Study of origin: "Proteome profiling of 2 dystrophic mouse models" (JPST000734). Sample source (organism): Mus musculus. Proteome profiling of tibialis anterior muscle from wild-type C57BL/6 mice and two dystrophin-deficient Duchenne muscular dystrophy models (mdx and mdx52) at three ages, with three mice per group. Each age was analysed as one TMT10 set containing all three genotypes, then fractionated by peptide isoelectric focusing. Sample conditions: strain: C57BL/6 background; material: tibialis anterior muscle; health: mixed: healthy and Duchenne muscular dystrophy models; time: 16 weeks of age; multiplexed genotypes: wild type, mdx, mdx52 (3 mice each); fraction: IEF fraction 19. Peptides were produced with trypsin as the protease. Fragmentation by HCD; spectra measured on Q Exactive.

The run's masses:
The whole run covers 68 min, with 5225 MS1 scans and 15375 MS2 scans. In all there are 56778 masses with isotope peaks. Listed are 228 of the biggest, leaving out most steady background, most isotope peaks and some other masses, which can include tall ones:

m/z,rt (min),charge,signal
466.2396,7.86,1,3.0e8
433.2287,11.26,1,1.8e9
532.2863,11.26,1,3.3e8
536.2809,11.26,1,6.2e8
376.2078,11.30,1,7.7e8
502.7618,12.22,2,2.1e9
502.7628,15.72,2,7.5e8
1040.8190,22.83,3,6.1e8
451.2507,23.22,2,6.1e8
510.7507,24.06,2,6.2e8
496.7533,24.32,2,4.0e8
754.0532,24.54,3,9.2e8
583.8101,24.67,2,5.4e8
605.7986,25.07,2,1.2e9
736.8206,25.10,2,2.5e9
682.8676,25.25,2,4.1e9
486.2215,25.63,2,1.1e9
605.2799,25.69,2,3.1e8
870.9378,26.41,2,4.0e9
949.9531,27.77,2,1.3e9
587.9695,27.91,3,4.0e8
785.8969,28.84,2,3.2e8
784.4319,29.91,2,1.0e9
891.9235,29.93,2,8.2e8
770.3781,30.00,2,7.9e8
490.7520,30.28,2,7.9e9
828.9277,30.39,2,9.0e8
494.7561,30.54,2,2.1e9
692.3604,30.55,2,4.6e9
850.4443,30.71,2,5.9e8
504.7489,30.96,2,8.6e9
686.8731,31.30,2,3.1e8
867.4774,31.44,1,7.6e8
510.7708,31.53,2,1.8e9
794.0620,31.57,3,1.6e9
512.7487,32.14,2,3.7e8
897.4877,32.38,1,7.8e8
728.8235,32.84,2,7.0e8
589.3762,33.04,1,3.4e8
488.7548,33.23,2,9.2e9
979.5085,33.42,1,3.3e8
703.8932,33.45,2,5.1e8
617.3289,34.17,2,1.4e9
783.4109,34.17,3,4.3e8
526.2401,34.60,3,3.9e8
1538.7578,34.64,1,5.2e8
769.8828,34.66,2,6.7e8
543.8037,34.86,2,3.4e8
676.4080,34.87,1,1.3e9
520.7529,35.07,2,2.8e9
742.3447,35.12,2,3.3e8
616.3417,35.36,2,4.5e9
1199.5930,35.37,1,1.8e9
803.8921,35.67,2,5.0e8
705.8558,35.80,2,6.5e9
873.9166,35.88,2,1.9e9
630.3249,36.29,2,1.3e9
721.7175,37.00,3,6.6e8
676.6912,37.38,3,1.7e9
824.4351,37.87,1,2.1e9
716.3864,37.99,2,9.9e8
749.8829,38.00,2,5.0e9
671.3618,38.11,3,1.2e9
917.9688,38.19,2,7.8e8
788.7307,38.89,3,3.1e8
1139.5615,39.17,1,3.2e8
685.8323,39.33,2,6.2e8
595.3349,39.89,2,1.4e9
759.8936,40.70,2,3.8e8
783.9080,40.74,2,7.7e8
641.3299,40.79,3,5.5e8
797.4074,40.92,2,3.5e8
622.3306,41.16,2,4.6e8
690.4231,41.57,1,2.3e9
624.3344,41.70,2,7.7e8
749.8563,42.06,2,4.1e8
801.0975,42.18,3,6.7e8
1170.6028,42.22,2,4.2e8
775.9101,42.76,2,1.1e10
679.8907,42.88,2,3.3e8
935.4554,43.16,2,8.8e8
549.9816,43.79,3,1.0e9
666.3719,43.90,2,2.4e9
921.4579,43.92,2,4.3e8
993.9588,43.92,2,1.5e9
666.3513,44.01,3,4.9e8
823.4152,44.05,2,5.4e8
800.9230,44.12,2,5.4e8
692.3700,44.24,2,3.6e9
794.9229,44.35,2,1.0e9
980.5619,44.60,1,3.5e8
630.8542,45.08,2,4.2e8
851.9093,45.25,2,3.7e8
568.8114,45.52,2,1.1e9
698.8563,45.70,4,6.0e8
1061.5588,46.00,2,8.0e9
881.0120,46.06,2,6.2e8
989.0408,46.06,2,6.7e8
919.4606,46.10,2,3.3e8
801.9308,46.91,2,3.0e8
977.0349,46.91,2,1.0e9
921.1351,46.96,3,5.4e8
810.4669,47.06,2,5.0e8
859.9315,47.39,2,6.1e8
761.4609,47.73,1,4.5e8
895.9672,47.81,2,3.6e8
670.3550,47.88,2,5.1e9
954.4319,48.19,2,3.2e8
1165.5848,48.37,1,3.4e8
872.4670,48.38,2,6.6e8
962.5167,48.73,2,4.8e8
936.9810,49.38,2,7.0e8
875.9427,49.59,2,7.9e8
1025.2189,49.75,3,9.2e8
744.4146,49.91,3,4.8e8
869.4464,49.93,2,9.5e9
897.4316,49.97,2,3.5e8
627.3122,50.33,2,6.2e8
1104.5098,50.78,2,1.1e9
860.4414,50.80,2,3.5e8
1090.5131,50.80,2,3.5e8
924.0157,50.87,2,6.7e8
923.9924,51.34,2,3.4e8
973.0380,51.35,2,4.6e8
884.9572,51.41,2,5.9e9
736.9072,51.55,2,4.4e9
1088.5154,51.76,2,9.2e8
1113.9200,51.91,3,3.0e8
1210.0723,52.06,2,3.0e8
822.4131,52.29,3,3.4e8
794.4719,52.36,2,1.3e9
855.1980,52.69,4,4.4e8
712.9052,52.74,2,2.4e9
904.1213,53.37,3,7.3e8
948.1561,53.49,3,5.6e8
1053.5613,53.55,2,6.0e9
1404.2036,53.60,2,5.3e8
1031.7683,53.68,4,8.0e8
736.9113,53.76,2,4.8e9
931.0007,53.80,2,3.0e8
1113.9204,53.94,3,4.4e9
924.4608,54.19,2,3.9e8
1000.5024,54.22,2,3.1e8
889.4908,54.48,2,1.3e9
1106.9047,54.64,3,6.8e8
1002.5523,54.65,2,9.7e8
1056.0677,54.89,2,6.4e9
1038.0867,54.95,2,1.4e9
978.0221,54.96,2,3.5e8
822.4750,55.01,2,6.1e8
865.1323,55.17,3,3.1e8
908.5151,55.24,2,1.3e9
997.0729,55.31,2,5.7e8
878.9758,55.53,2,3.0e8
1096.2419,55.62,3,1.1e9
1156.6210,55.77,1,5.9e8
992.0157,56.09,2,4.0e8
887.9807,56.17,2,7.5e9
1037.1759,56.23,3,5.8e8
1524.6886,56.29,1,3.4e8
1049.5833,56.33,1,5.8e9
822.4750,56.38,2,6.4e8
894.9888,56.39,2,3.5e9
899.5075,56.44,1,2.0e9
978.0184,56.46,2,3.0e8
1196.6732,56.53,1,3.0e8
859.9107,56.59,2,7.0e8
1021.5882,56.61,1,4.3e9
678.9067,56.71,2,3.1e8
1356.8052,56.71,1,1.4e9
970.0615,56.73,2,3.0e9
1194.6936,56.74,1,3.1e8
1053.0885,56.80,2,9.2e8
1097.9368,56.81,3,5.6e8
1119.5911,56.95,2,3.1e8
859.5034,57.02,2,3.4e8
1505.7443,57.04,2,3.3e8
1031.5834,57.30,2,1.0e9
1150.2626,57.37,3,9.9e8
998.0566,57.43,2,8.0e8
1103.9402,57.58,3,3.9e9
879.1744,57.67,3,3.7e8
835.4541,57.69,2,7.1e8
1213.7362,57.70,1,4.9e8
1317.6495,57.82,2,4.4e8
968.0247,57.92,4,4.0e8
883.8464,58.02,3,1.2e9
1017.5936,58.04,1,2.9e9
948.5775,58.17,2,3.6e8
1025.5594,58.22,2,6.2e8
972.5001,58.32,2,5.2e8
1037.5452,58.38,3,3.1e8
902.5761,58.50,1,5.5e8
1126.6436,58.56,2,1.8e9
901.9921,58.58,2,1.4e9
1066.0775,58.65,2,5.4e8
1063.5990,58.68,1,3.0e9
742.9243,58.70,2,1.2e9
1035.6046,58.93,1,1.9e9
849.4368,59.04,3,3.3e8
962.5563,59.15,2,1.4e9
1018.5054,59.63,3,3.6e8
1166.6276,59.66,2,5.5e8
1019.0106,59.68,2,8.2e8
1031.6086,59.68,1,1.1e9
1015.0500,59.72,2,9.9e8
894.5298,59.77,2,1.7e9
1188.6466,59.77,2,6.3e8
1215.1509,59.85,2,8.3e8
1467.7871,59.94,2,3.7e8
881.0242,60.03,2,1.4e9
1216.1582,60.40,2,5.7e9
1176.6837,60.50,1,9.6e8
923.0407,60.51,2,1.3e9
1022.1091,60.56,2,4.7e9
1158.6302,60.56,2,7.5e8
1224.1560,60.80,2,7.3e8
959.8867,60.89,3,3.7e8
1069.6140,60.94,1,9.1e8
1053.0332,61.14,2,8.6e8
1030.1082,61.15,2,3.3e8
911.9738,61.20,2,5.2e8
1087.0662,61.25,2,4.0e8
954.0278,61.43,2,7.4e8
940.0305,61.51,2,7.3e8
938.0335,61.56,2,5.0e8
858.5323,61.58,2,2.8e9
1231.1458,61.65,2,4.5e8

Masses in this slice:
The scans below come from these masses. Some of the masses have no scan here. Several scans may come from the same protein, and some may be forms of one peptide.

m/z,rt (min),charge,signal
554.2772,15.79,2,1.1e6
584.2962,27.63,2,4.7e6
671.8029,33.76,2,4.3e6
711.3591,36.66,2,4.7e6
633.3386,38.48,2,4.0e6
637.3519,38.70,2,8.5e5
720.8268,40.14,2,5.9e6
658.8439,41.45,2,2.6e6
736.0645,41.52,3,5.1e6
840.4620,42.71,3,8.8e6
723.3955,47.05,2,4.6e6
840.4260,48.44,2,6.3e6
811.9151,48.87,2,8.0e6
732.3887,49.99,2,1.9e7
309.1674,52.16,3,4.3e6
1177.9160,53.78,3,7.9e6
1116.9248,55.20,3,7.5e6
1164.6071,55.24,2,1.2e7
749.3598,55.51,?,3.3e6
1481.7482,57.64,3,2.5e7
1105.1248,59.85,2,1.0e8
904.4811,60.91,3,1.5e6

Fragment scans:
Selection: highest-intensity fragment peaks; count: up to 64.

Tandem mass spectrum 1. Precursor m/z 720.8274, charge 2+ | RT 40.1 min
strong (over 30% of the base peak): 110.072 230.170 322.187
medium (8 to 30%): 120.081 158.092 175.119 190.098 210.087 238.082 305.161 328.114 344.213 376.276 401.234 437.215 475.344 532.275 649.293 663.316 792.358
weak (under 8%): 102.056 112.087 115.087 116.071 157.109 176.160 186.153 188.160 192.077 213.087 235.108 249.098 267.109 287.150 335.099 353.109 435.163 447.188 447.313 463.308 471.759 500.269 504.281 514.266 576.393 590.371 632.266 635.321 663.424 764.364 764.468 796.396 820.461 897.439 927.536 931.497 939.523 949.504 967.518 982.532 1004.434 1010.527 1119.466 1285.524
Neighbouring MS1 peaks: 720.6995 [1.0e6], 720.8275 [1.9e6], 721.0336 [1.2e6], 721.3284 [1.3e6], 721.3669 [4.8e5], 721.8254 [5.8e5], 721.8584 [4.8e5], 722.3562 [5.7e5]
Peptide candidates:
1) [TMT6plex]-NGMMEPDDFR | 0.99
Protein: Alpha-actinin-3 (Actn3, O88990)
Peaks accounted for:
- 102.056: immonium E
- 112.087: immonium R-NH3
- 120.081: immonium F
- 157.109: y1-H2O
- 158.092: y1-NH3
- 175.119: y1
- 213.087: internal-PD
- 230.170: intact tag
- 305.161: y2-NH3
- 322.187: y2
- 328.114: internal-PDD
- 344.213: b1
- 401.234: b2
- 437.215: y3
- 504.281: a3
- 514.266: b3-H2O
- 532.275: b3
- 632.266: y5-NH3
- 635.321: a4
- 649.293: y5
- 663.316: b4
- 764.364: a5
- 792.358: b5
- 1004.434: b7
- 1119.466: b8

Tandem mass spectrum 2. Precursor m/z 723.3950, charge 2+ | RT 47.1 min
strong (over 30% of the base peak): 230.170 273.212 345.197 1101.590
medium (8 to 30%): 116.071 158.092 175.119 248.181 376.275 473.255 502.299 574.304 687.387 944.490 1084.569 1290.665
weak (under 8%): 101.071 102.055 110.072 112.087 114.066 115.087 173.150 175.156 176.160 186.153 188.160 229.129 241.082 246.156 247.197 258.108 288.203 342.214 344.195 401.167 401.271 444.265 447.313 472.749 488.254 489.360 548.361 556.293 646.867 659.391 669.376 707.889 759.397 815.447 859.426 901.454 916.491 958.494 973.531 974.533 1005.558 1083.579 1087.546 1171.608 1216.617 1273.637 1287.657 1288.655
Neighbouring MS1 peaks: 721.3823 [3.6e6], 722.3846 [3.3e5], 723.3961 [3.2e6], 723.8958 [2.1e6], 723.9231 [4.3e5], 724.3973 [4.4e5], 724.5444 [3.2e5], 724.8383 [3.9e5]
Peptide candidates:
1) [TMT6plex]-DQTLQEE[Methyl]LAR | 0.90
Protein: Alpha-actinin-3 (Actn3, O88990)
Peaks accounted for:
- 101.071: immonium Q
- 102.055: immonium E
- 112.087: immonium R-NH3
- 158.092: y1-NH3
- 175.119: y1
- 229.129: y2-NH3
- 230.170: intact tag
- 246.156: y2
- 258.108: internal-QE
- 342.214: y3-NH3
- 345.197: b1
- 401.167: internal-QEE[Methyl]
- 473.255: b2
- 502.299: y4
- 556.293: b3-H2O
- 574.304: b3
- 659.391: a4
- 669.376: b4-H2O
- 687.387: b4
- 759.397: y6
- 815.447: b5
- 916.491: a6
- 944.490: b6
- 973.531: y8
- 974.533: y8 iso1
- 1083.579: y9-H2O
- 1084.569: y9-NH3
- 1087.546: b7
- 1101.590: y9

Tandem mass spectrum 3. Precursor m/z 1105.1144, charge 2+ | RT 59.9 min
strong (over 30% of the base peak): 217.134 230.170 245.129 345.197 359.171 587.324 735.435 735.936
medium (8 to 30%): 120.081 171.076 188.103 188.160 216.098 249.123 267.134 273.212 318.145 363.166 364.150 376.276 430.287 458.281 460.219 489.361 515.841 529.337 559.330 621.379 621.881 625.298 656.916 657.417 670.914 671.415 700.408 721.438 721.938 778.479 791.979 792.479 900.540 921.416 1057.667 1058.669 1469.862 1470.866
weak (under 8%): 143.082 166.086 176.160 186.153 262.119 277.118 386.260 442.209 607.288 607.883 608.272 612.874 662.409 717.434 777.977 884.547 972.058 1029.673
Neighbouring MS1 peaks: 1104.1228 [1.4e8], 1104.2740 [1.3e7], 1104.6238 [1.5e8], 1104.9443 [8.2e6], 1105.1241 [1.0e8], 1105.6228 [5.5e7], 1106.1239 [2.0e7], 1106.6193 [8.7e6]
Peptide candidates: none found

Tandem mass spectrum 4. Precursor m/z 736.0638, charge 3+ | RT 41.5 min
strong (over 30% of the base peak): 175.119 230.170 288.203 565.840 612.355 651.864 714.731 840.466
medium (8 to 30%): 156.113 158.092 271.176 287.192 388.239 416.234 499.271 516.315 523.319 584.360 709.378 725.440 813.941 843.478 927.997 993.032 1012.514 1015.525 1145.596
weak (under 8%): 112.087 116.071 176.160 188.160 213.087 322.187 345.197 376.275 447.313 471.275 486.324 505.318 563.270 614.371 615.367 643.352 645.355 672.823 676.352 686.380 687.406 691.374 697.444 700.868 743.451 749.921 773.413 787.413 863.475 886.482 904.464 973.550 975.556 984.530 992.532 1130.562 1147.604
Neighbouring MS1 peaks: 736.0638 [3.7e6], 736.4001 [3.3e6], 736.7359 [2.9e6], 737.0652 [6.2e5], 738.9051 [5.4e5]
Peptide candidates:
1) [TMT6plex]-GEM[Oxidation]LLN[Deamidated]GDK[TMT6plex]QEVEIR | 0.99
Protein: Queuosine 5'-phosphate N-glycosylase/hydrolase (QNG1, G3X8U3)
Peaks accounted for:
- 112.087: immonium R-NH3
- 158.092: y1-NH3
- 175.119: y1
- 230.170: intact tag
- 271.176: y2-NH3
- 287.192: b1
- 288.203: y2
- 388.239: a2
- 416.234: b2
- 486.324: internal-K[TMT6plex]Q
- 499.271: b3-CH4SO
- 516.315: y4
- 563.270: b3
- 565.840: y7++
- 612.355: b4-CH4SO
- 615.367: internal-K[TMT6plex]QE
- 643.352: y9-NH3++
- 645.355: y5
- 651.864: y9++
- 676.352: b4
- 700.868: y10-NH3++
- 709.378: y10++
- 714.731: parent-CH4SO+++
- 725.440: b5-CH4SO
- 773.413: y6
- 813.941: y12-NH3++
- 840.466: b6-CH4SO
- 904.464: b6
- 1012.514: b8-CH4SO

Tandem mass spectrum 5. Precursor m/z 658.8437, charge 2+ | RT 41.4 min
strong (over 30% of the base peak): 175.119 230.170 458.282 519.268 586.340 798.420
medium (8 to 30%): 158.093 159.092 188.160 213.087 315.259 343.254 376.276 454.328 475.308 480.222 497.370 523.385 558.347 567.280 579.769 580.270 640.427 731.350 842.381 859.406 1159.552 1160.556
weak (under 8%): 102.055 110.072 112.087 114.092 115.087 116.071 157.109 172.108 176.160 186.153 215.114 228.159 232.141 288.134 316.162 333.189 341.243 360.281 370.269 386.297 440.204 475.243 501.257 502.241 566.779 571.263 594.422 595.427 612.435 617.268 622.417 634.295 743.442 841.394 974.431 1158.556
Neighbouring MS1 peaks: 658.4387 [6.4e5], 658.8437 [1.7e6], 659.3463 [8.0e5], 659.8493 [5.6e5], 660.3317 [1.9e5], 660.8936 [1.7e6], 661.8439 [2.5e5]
Peptide candidates:
1) [TMT6plex]-LDQPDWTGR | 0.99
Protein: Adaptin ear-binding coat-associated protein 1 (Necap1, Q9CR95)
Peaks accounted for:
- 112.087: immonium R-NH3
- 157.109: y1-H2O
- 158.093: y1-NH3
- 159.092: immonium W
- 175.119: y1
- 213.087: internal-PD
- 215.114: y2-NH3
- 230.170: intact tag
- 232.141: y2
- 288.134: internal-WT
- 315.259: a1
- 316.162: y3-NH3
- 333.189: y3
- 343.254: b1
- 458.282: b2
- 501.257: y4-H2O
- 502.241: y4-NH3
- 519.268: y4
- 558.347: a3
- 586.340: b3
- 617.268: y5-NH3
- 634.295: y5
- 731.350: y6
- 798.420: b5
- 841.394: y7-H2O
- 842.381: y7-NH3
- 859.406: y7
- 974.431: y8

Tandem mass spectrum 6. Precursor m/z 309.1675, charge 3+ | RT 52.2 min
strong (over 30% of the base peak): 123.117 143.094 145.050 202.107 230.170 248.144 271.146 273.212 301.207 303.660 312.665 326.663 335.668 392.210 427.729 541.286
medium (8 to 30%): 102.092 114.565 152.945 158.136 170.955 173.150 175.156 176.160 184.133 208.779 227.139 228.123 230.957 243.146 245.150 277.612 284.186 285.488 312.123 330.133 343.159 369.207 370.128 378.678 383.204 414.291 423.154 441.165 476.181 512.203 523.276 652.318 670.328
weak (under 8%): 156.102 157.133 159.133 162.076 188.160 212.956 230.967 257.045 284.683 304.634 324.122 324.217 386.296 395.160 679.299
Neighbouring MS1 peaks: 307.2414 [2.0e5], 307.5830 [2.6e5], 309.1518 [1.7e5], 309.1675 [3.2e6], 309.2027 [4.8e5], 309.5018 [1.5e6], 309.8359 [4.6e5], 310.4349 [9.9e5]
Peptide candidates:
1) [TMT6plex]-ALAELAA plus a calcium ion in place of two protons (+37.947 Da), site not determined | 0.40
2) something else | 0.60
Protein: Gelsolin (Gsn, P13020), if the peptide is right
Peaks accounted for:
- 230.170: intact tag
- 273.212: a1
- 301.207: b1
- 386.296: a2
- 414.291: b2
- 423.154: y4-H2O
- 441.165: y4
- 512.203: y5
- 652.318: b4

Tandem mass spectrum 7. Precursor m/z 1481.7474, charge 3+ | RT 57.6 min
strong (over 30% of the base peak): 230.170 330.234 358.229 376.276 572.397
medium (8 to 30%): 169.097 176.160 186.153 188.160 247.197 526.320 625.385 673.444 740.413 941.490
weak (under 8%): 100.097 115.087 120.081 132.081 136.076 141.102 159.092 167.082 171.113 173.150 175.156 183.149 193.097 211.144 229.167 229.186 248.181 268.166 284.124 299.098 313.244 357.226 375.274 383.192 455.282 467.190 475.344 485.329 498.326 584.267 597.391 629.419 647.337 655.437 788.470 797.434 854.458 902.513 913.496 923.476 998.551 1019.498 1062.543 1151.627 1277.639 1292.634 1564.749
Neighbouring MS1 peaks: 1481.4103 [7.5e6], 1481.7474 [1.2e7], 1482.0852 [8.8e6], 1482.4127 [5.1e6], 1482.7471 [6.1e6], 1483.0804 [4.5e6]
Peptide candidates:
1) [TMT6plex]-QPAVDGGSPILGYFIDK[TMT6plex]C[Carbamidomethyl]EVGTDTWSQC[Carbamidomethyl]NDTPVK[TMT6plex] as its M+1 isotope | 0.99
Protein: Myomesin-1 (Myom1, Q62234)
Peaks accounted for:
- 120.081: immonium F
- 136.076: immonium Y
- 141.102: internal-PA-CO
- 159.092: immonium W
- 169.097: internal-PA
- 171.113: internal-AV
- 183.149: internal-PI-CO
- 211.144: internal-PI
- 230.170: intact tag
- 268.166: internal-PAV
- 330.234: a1
- 358.229: b1
- 376.276: y1
- 383.192: internal-PAVD
- 455.282: b2
- 475.344: y2
- 498.326: a3
- 526.320: b3
- 572.397: y3
- 597.391: a4
- 625.385: b4
- 647.337: internal-K[TMT6plex]C[Carbamidomethyl]E
- 655.437: y4-H2O
- 673.444: y4
- 740.413: b5
- 788.470: y5
- 797.434: b6
- 854.458: b7
- 902.513: y6
- 913.496: a8
- 923.476: b8-H2O
- 941.490: b8
- 1062.543: y7
- 1151.627: b10
- 1277.639: y9
- 1564.749: y11

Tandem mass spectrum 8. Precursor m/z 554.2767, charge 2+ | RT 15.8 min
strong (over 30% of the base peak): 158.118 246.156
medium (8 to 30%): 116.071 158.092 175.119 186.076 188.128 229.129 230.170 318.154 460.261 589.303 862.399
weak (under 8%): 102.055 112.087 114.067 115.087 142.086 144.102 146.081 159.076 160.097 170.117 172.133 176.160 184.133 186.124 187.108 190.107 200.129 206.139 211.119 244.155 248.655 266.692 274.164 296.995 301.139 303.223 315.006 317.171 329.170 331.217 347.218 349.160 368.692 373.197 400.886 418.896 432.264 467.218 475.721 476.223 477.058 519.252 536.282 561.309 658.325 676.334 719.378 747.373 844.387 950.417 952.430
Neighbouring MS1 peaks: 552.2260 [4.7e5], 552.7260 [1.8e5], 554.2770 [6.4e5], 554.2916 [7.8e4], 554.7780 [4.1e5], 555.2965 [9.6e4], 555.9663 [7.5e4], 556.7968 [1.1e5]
Peptide candidates:
1) [TMT6plex]-TEESADAR | 0.99
Protein: Laminin subunit beta-1 (Lamb1, P02469)
Peaks accounted for:
- 102.055: immonium E
- 112.087: immonium R-NH3
- 158.092: y1-NH3
- 159.076: internal-SA
- 175.119: y1
- 229.129: y2-NH3
- 230.170: intact tag
- 246.156: y2
- 303.223: a1
- 331.217: b1
- 432.264: a2
- 460.261: b2
- 519.252: y5
- 561.309: a3
- 589.303: b3
- 658.325: b4-H2O
- 676.334: b4
- 719.378: a5
- 747.373: b5
- 844.387: b6-H2O
- 862.399: b6

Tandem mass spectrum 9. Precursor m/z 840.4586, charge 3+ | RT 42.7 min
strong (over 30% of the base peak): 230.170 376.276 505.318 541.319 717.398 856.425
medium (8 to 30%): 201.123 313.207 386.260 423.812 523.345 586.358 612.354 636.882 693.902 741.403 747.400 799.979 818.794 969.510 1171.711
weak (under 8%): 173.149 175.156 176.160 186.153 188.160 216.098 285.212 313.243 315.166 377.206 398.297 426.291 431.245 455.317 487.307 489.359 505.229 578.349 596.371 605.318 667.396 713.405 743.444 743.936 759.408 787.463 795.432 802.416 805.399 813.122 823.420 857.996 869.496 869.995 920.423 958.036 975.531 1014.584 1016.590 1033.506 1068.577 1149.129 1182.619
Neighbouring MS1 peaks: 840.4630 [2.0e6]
Peptide candidates:
1) [TMT6plex]-M[Oxidation]LDAEDIVNTPK[TMT6plex]PDEK[TMT6plex] as its M+1 isotope | 0.85
2) [TMT6plex]-M[Oxidation]LDAEDIVN[Deamidated]TPK[TMT6plex]PDEK[TMT6plex] | 0.05
The extra dalton could be deamidation or an isotope peak.
Protein: Alpha-actinin-3 (Actn3, O88990)
Fragments explained for the first candidate:
- 230.170: intact tag
- 315.166: internal-VNT
- 376.276: y1
- 377.206: b1
- 426.291: b2-CH4SO
- 487.307: y2-H2O
- 505.318: y2
- 541.319: b3-CH4SO
- 586.358: y6++
- 605.318: b3
- 612.354: b4-CH4SO
- 636.882: y7++
- 667.396: internal-PK[TMT6plex]PD
- 693.902: y8++
- 717.398: y4
- 741.403: b5-CH4SO
- 743.444: y9++
- 799.979: y10++
- 805.399: b5
- 818.794: parent-CH4SO+++
- 856.425: b6-CH4SO
- 920.423: b6
- 969.510: b7-CH4SO
- 1033.506: b7
- 1068.577: b8-CH4SO
- 1171.711: y6
- 1182.619: b9-CH4SO

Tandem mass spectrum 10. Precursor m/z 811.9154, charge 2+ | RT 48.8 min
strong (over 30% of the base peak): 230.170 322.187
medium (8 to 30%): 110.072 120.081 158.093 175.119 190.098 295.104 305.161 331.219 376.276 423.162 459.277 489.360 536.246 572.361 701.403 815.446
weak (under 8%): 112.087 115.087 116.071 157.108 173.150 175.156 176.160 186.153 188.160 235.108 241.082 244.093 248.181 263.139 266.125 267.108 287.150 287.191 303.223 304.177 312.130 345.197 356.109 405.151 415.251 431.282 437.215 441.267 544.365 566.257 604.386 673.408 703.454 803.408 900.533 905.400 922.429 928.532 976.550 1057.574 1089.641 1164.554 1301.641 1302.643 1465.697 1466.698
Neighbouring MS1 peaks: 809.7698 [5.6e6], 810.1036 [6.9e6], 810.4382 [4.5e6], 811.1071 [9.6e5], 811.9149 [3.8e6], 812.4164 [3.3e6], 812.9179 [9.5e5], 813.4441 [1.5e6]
Peptide candidates:
1) [TMT6plex]-TQIENIEEDFR | 0.99
Protein: Alpha-actinin-3 (Actn3, O88990) (or a close relative)
Peaks accounted for:
- 112.087: immonium R-NH3
- 120.081: immonium F
- 157.108: y1-H2O
- 158.093: y1-NH3
- 175.119: y1
- 230.170: intact tag
- 244.093: internal-EN
- 303.223: a1
- 304.177: y2-H2O
- 305.161: y2-NH3
- 322.187: y2
- 331.219: b1
- 431.282: a2
- 437.215: y3
- 441.267: b2-H2O
- 459.277: b2
- 544.365: a3
- 566.257: y4
- 572.361: b3
- 673.408: a4
- 701.403: b4
- 803.408: parent-NH3++
- 815.446: b5
- 900.533: a6
- 905.400: y7-NH3
- 922.429: y7
- 928.532: b6
- 1057.574: b7
- 1164.554: y9
- 1301.641: b9
- 1302.643: b9 iso1

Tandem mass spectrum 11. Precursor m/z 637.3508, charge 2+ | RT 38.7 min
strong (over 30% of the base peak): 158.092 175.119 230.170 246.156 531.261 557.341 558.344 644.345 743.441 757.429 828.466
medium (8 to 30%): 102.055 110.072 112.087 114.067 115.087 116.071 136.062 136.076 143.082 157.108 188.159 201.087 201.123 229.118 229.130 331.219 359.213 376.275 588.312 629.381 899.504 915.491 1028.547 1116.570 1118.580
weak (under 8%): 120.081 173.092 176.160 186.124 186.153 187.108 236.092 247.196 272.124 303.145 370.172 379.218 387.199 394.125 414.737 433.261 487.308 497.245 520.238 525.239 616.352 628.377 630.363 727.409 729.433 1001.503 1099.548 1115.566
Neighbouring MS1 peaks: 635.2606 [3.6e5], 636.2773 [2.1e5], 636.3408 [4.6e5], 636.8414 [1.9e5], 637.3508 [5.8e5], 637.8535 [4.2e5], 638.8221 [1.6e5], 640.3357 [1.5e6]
Peptide candidates:
1) [TMT6plex]-EGDLLAAQ[Deamidated]AR | 0.99
Protein: Prelamin-A/C (Lmna, P48678)
Peaks accounted for:
- 102.055: immonium E
- 112.087: immonium R-NH3
- 115.087: internal-AA-CO
- 143.082: internal-AA
- 157.108: y1-H2O
- 158.092: y1-NH3
- 173.092: internal-AQ[Deamidated]-CO
- 175.119: y1
- 201.087: internal-AQ[Deamidated]
- 201.123: internal-DL-CO
- 229.118: internal-DL
- 229.130: y2-NH3
- 230.170: intact tag
- 246.156: y2
- 272.124: internal-AAQ[Deamidated]
- 331.219: a1
- 359.213: b1
- 531.261: b3
- 616.352: a4
- 630.363: y6
- 644.345: b4
- 729.433: a5
- 743.441: y7
- 757.429: b5
- 828.466: b6
- 899.504: b7
- 915.491: y9
- 1028.547: b8

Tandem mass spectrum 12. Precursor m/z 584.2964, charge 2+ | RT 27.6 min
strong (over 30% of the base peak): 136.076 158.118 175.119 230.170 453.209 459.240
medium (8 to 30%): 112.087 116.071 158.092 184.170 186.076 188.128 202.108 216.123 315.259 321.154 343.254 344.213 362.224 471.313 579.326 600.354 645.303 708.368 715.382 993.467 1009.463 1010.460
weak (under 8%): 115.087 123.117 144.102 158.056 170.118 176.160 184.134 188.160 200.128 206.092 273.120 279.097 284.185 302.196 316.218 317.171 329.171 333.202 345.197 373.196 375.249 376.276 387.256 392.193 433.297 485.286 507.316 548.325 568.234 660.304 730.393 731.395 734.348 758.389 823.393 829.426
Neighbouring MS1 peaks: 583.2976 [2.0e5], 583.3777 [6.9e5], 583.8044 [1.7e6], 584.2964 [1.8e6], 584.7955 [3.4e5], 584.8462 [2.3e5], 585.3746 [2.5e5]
Peptide candidates:
1) [TMT6plex]-LQEDYDR | 0.95
Protein: Myeloid cell nuclear differentiation antigen-like protein (Mndal, D0QMC3)
Peaks accounted for:
- 112.087: immonium R-NH3
- 136.076: immonium Y
- 158.092: y1-NH3
- 175.119: y1
- 230.170: intact tag
- 273.120: y2-NH3
- 315.259: a1
- 343.254: b1
- 453.209: y3
- 471.313: b2
- 568.234: y4
- 600.354: b3
- 715.382: b4
- 993.467: b6

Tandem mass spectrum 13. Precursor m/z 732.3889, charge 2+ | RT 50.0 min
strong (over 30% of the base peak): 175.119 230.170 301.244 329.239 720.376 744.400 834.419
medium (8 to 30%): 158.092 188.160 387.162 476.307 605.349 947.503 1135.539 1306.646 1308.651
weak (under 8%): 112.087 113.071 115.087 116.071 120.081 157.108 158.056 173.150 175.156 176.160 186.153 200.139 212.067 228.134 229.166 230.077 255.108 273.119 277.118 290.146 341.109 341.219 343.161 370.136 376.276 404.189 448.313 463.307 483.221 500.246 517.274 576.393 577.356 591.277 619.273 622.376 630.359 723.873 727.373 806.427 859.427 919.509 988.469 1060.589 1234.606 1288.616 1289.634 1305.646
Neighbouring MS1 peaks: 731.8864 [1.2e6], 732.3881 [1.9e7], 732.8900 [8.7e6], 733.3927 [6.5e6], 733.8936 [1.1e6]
Peptide candidates:
1) [TMT6plex]-VFEDNLLNDR | 0.99
Protein: Tubulin-specific chaperone D (Tbcd, Q8BYA0)
Peaks accounted for:
- 112.087: immonium R-NH3
- 120.081: immonium F
- 157.108: y1-H2O
- 158.092: y1-NH3
- 175.119: y1
- 200.139: internal-NL-CO
- 228.134: internal-NL
- 230.077: internal-DN
- 230.170: intact tag
- 273.119: y2-NH3
- 277.118: internal-FE
- 290.146: y2
- 301.244: a1
- 329.239: b1
- 341.219: internal-NLL
- 343.161: internal-DNL
- 387.162: y3-NH3
- 404.189: y3
- 448.313: a2
- 476.307: b2
- 500.246: y4-NH3
- 517.274: y4
- 577.356: a3
- 605.349: b3
- 630.359: y5
- 720.376: b4
- 723.873: parent-NH3++
- 727.373: y6-NH3
- 744.400: y6
- 806.427: a5
- 834.419: b5
- 859.427: y7
- 919.509: a6
- 947.503: b6
- 988.469: y8
- 1060.589: b7
- 1135.539: y9

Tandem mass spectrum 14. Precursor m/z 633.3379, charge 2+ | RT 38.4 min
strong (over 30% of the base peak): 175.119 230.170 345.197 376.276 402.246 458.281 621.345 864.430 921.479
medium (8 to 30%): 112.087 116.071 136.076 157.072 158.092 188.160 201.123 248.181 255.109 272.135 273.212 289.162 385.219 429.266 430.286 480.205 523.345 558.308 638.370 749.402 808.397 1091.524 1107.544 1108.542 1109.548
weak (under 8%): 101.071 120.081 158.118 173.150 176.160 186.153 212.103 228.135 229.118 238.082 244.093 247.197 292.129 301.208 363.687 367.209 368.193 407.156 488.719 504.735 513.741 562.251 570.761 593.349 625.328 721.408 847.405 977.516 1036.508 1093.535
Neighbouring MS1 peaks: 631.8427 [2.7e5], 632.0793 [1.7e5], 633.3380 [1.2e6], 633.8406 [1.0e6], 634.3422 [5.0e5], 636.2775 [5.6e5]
Peptide candidates:
1) [TMT6plex]-DIYQDLNR | 0.99
Protein: DNA mismatch repair protein Msh2 (Msh2, P43247)
Peaks accounted for:
- 101.071: immonium Q
- 112.087: immonium R-NH3
- 136.076: immonium Y
- 158.092: y1-NH3
- 175.119: y1
- 201.123: internal-DL-CO
- 228.135: internal-LN
- 229.118: internal-DL
- 230.170: intact tag
- 244.093: internal-QD
- 272.135: y2-NH3
- 289.162: y2
- 292.129: internal-YQ
- 345.197: b1
- 385.219: y3-NH3
- 402.246: y3
- 407.156: internal-YQD
- 430.286: a2
- 458.281: b2
- 593.349: a3
- 621.345: b3
- 721.408: a4
- 749.402: b4
- 808.397: y6
- 847.405: b5-NH3
- 864.430: b5
- 921.479: y7
- 977.516: b6

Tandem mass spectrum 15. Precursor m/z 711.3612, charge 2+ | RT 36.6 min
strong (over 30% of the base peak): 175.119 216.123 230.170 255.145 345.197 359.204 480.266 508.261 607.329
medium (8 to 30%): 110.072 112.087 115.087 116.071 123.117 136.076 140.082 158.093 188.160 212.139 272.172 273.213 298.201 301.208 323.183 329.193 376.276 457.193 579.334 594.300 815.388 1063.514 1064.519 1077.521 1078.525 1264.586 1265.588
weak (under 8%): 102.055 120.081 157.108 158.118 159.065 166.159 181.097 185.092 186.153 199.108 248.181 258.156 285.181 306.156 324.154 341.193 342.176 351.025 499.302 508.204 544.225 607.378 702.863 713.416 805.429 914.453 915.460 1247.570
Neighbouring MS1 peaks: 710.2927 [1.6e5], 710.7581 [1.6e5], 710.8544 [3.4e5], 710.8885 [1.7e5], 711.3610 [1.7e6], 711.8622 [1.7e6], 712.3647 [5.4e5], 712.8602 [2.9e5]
Peptide candidates:
1) [TMT6plex]-DYVPTE[Methyl]DSPR | 0.75
2) [TMT6plex]-DYVPTED[Methyl]SPR | 0.15
The peaks do not settle the modification site.
Protein: Myomesin-1 (Myom1, Q62234)
Fragments explained for the first candidate:
- 112.087: immonium R-NH3
- 136.076: immonium Y
- 157.108: y1-H2O
- 158.093: y1-NH3
- 175.119: y1
- 181.097: internal-PT-H2O
- 185.092: internal-SP
- 199.108: internal-PT
- 230.170: intact tag
- 255.145: y2-NH3
- 272.172: y2
- 341.193: y3-H2O
- 342.176: y3-NH3
- 345.197: b1
- 359.204: y3
- 457.193: internal-PTE[Methyl]D
- 480.266: a2
- 508.261: b2
- 544.225: internal-PTE[Methyl]DS
- 579.334: a3
- 607.329: b3
- 805.429: b5
- 815.388: y7
- 914.453: y8
- 1063.514: b7
- 1064.519: b7 iso1
- 1077.521: y9
- 1078.525: y9 iso1

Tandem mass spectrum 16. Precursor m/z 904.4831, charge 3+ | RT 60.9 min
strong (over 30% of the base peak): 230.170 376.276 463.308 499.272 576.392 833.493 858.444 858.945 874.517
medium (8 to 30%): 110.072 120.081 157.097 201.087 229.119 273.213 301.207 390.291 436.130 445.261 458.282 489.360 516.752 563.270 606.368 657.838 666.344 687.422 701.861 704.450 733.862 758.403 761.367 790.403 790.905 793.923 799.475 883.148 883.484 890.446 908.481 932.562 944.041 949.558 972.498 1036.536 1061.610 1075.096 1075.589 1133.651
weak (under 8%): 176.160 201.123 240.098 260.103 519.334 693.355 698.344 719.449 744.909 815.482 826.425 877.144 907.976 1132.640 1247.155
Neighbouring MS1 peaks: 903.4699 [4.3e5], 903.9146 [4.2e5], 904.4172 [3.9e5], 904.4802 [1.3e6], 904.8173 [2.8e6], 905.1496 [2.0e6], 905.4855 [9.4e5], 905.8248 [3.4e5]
Peptide candidates:
1) [TMT6plex]-AM[Oxidation]DFDRDVLSALAEVEQLSK[TMT6plex] | 0.99
Protein: Laminin subunit beta-1 (Lamb1, P02469)
Peaks accounted for:
- 120.081: immonium F
- 230.170: intact tag
- 273.213: a1
- 301.207: b1
- 376.276: y1
- 463.308: y2
- 499.272: b3-CH4SO
- 563.270: b3
- 576.392: y3
- 687.422: y4-NH3
- 698.344: b10++
- 704.450: y4
- 733.862: b11++
- 761.367: b5-CH4SO
- 790.403: b12++
- 790.905: b12++ iso1
- 799.475: y13-H2O++
- 815.482: y5-H2O
- 833.493: y5
- 883.148: parent-CH4SO+++
- 883.484: parent-CH4SO+++ iso1
- 890.446: b14++
- 932.562: y6
- 944.041: y15++
- 1061.610: y7
- 1075.096: y17++
- 1075.589: y17++ iso1
- 1132.640: y8
- 1133.651: y8 iso1

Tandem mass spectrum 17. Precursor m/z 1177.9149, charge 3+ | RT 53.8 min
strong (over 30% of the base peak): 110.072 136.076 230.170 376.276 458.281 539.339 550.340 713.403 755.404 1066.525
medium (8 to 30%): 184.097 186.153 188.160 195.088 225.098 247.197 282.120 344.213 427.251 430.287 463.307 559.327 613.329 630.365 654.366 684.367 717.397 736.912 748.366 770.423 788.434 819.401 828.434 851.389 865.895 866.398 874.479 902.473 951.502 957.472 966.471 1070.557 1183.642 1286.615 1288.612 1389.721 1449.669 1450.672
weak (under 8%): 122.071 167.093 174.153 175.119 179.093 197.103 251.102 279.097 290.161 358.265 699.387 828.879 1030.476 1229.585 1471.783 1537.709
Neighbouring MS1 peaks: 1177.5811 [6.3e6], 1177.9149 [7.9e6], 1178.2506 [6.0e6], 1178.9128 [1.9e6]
Peptide candidates:
1) [TMT6plex]-K[Succinyl]TASAYDYGYSHGLTDSSLLLEDYSSK[TMT6plex] as its M+2 isotope | 0.90
Protein: Myomesin-1 (Myom1, Q62234)
Peaks accounted for:
- 110.072: immonium H
- 136.076: immonium Y
- 167.093: internal-HG-CO
- 195.088: internal-HG
- 197.103: internal-SH-CO
- 225.098: internal-SH
- 230.170: intact tag
- 251.102: internal-YS
- 279.097: internal-YD
- 282.120: internal-SHG
- 358.265: y1-H2O
- 376.276: y1
- 430.287: a1
- 458.281: b1
- 463.307: y2
- 550.340: y3
- 559.327: b2
- 630.365: b3
- 699.387: b4-H2O
- 713.403: y4
- 717.397: b4
- 770.423: b5-H2O
- 788.434: b5
- 828.434: y5
- 828.879: b12-NH3++
- 865.895: b13++
- 866.398: b13++ iso1
- 951.502: b6
- 957.472: y6
- 1030.476: b16++
- 1066.525: b7
- 1070.557: y7
- 1183.642: y8
- 1229.585: b8
- 1286.615: b9
- 1449.669: b10
- 1450.672: b10 iso1

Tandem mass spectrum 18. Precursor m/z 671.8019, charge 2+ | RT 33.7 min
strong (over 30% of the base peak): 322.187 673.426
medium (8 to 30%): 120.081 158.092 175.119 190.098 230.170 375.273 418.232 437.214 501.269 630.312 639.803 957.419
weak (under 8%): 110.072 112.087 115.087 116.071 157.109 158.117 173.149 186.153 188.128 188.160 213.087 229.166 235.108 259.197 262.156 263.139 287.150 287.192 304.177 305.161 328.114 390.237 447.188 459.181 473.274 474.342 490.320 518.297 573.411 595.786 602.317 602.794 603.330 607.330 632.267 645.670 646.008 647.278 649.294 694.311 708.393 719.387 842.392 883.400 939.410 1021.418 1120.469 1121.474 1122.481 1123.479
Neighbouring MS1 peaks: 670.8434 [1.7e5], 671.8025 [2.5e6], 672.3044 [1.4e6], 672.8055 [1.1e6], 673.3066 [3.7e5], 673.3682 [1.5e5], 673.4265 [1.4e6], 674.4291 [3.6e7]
Relative to scan 1, this peptide measures about 98.05 Da lighter. Recurring here: that scan's y1, y2, y3 and y5. Moved by the same mass: scan 1's b5 to 694.311 (b4 here), b8 to 1021.418 (b7 here).
Peptide candidates:
1) [TMT6plex]-GMM[Oxidation]EPDDFR | 0.98
Protein: Alpha-actinin-3 (Actn3, O88990)
Peaks accounted for:
- 112.087: immonium R-NH3
- 120.081: immonium F
- 157.109: y1-H2O
- 158.092: y1-NH3
- 175.119: y1
- 213.087: internal-PD
- 230.170: intact tag
- 259.197: a1
- 287.192: b1
- 304.177: y2-H2O
- 305.161: y2-NH3
- 322.187: y2
- 328.114: internal-PDD
- 390.237: a2
- 418.232: b2
- 437.214: y3
- 501.269: b3-CH4SO
- 630.312: b4-CH4SO
- 632.267: y5-NH3
- 639.803: parent-CH4SO++
- 649.294: y5
- 694.311: b4
- 842.392: b6-CH4SO
- 957.419: b7-CH4SO
- 1021.418: b7

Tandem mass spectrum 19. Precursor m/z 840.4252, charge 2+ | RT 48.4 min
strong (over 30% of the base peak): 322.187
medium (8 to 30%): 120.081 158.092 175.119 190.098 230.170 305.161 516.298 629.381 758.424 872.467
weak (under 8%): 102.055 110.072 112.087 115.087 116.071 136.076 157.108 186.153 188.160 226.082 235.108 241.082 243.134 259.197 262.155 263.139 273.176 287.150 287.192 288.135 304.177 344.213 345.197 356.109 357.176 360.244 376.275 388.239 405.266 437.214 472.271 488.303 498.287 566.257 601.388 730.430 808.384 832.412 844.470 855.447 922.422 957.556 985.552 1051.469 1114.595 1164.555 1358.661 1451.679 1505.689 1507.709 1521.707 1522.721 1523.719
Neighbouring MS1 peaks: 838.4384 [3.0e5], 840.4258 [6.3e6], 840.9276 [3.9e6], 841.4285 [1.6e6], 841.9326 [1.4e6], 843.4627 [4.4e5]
Against scan 10, this peptide measures about 57.02 Da heavier. Shared peaks include that scan's y1, y2, y3, y4, y7 and y9. Shifted by that mass: scan 10's b1 to 388.239 (b2 here), b2 to 516.298 (b3 here), b3 to 629.381 (b4 here), b4 to 758.424 (b5 here), b5 to 872.467 (b6 here).
Peptide candidates:
1) [TMT6plex]-GTQIENIEEDFR | 0.99
Protein: Alpha-actinin-3 (Actn3, O88990) (or a close relative)
Peaks accounted for:
- 102.055: immonium E
- 112.087: immonium R-NH3
- 120.081: immonium F
- 157.108: y1-H2O
- 158.092: y1-NH3
- 175.119: y1
- 230.170: intact tag
- 243.134: internal-IE
- 259.197: a1
- 287.192: b1
- 304.177: y2-H2O
- 305.161: y2-NH3
- 322.187: y2
- 357.176: internal-IEN
- 360.244: a2
- 388.239: b2
- 437.214: y3
- 488.303: a3
- 498.287: b3-H2O
- 516.298: b3
- 566.257: y4
- 601.388: a4
- 629.381: b4
- 730.430: a5
- 758.424: b5
- 808.384: y6
- 844.470: a6
- 855.447: b6-NH3
- 872.467: b6
- 922.422: y7
- 957.556: a7
- 985.552: b7
- 1051.469: y8
- 1114.595: b8
- 1164.555: y9
- 1358.661: b10

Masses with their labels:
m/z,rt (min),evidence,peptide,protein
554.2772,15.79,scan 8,[TMT6plex]-TEESADAR,Lamb1
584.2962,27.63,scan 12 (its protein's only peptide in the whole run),[TMT6plex]-LQEDYDR,Mndal (rests on one peptide)
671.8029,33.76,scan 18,[TMT6plex]-GMM[Oxidation]EPDDFR,Actn3
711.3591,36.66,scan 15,[TMT6plex]-DYVPTE[Methyl]DSPR (site uncertain),Myom1
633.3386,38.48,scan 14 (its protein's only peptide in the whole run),[TMT6plex]-DIYQDLNR,Msh2 (rests on one peptide)
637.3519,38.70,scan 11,[TMT6plex]-EGDLLAAQ[Deamidated]AR,Lmna
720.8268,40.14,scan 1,[TMT6plex]-NGMMEPDDFR,Actn3
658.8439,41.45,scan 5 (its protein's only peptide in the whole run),[TMT6plex]-LDQPDWTGR,Necap1 (rests on one peptide)
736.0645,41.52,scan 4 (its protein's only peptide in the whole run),[TMT6plex]-GEM[Oxidation]LLN[Deamidated]GDK[TMT6plex]QEVEIR,QNG1 (rests on one peptide)
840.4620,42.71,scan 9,[TMT6plex]-M[Oxidation]LDAEDIVNTPK[TMT6plex]PDEK[TMT6plex] as its M+1 isotope,Actn3
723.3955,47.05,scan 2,[TMT6plex]-DQTLQEE[Methyl]LAR,Actn3
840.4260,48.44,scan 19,[TMT6plex]-GTQIENIEEDFR,Actn3 (or a close relative)
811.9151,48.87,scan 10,[TMT6plex]-TQIENIEEDFR,Actn3 (or a close relative)
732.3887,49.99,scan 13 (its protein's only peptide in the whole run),[TMT6plex]-VFEDNLLNDR,Tbcd (rests on one peptide)
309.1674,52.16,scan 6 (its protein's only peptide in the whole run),"[TMT6plex]-ALAELAA plus a calcium ion in place of two protons (+37.947 Da), site not determined (only a guess)","Gsn, if the peptide is right (rests on one peptide)"
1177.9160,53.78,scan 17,[TMT6plex]-K[Succinyl]TASAYDYGYSHGLTDSSLLLEDYSSK[TMT6plex] as its M+2 isotope,Myom1
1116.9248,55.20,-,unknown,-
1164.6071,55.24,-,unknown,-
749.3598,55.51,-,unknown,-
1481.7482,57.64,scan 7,[TMT6plex]-QPAVDGGSPILGYFIDK[TMT6plex]C[Carbamidomethyl]EVGTDTWSQC[Carbamidomethyl]NDTPVK[TMT6plex] as its M+1 isotope,Myom1
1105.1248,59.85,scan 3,unknown,-
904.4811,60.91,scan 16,[TMT6plex]-AM[Oxidation]DFDRDVLSALAEVEQLSK[TMT6plex],Lamb1

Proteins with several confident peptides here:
- Scans 1, 2, 9, 10, 18 and 19: 6 peptides of Alpha-actinin-3 (Actn3, O88990). These scans cover residues 62-73, 234-249, 628-637 and 776-785 of its 900 residues. 2 of the peptides could also come from a close relative.
- Scans 7, 15 and 17: 3 peptides of Myomesin-1 (Myom1, Q62234). These scans cover residues 96-122, 512-545 and 1156-1165 of its 1667 residues.
- Scans 8 and 16: 2 peptides of Laminin subunit beta-1 (Lamb1, P02469). These scans cover residues 1444-1463 and 1709-1716 of its 1786 residues.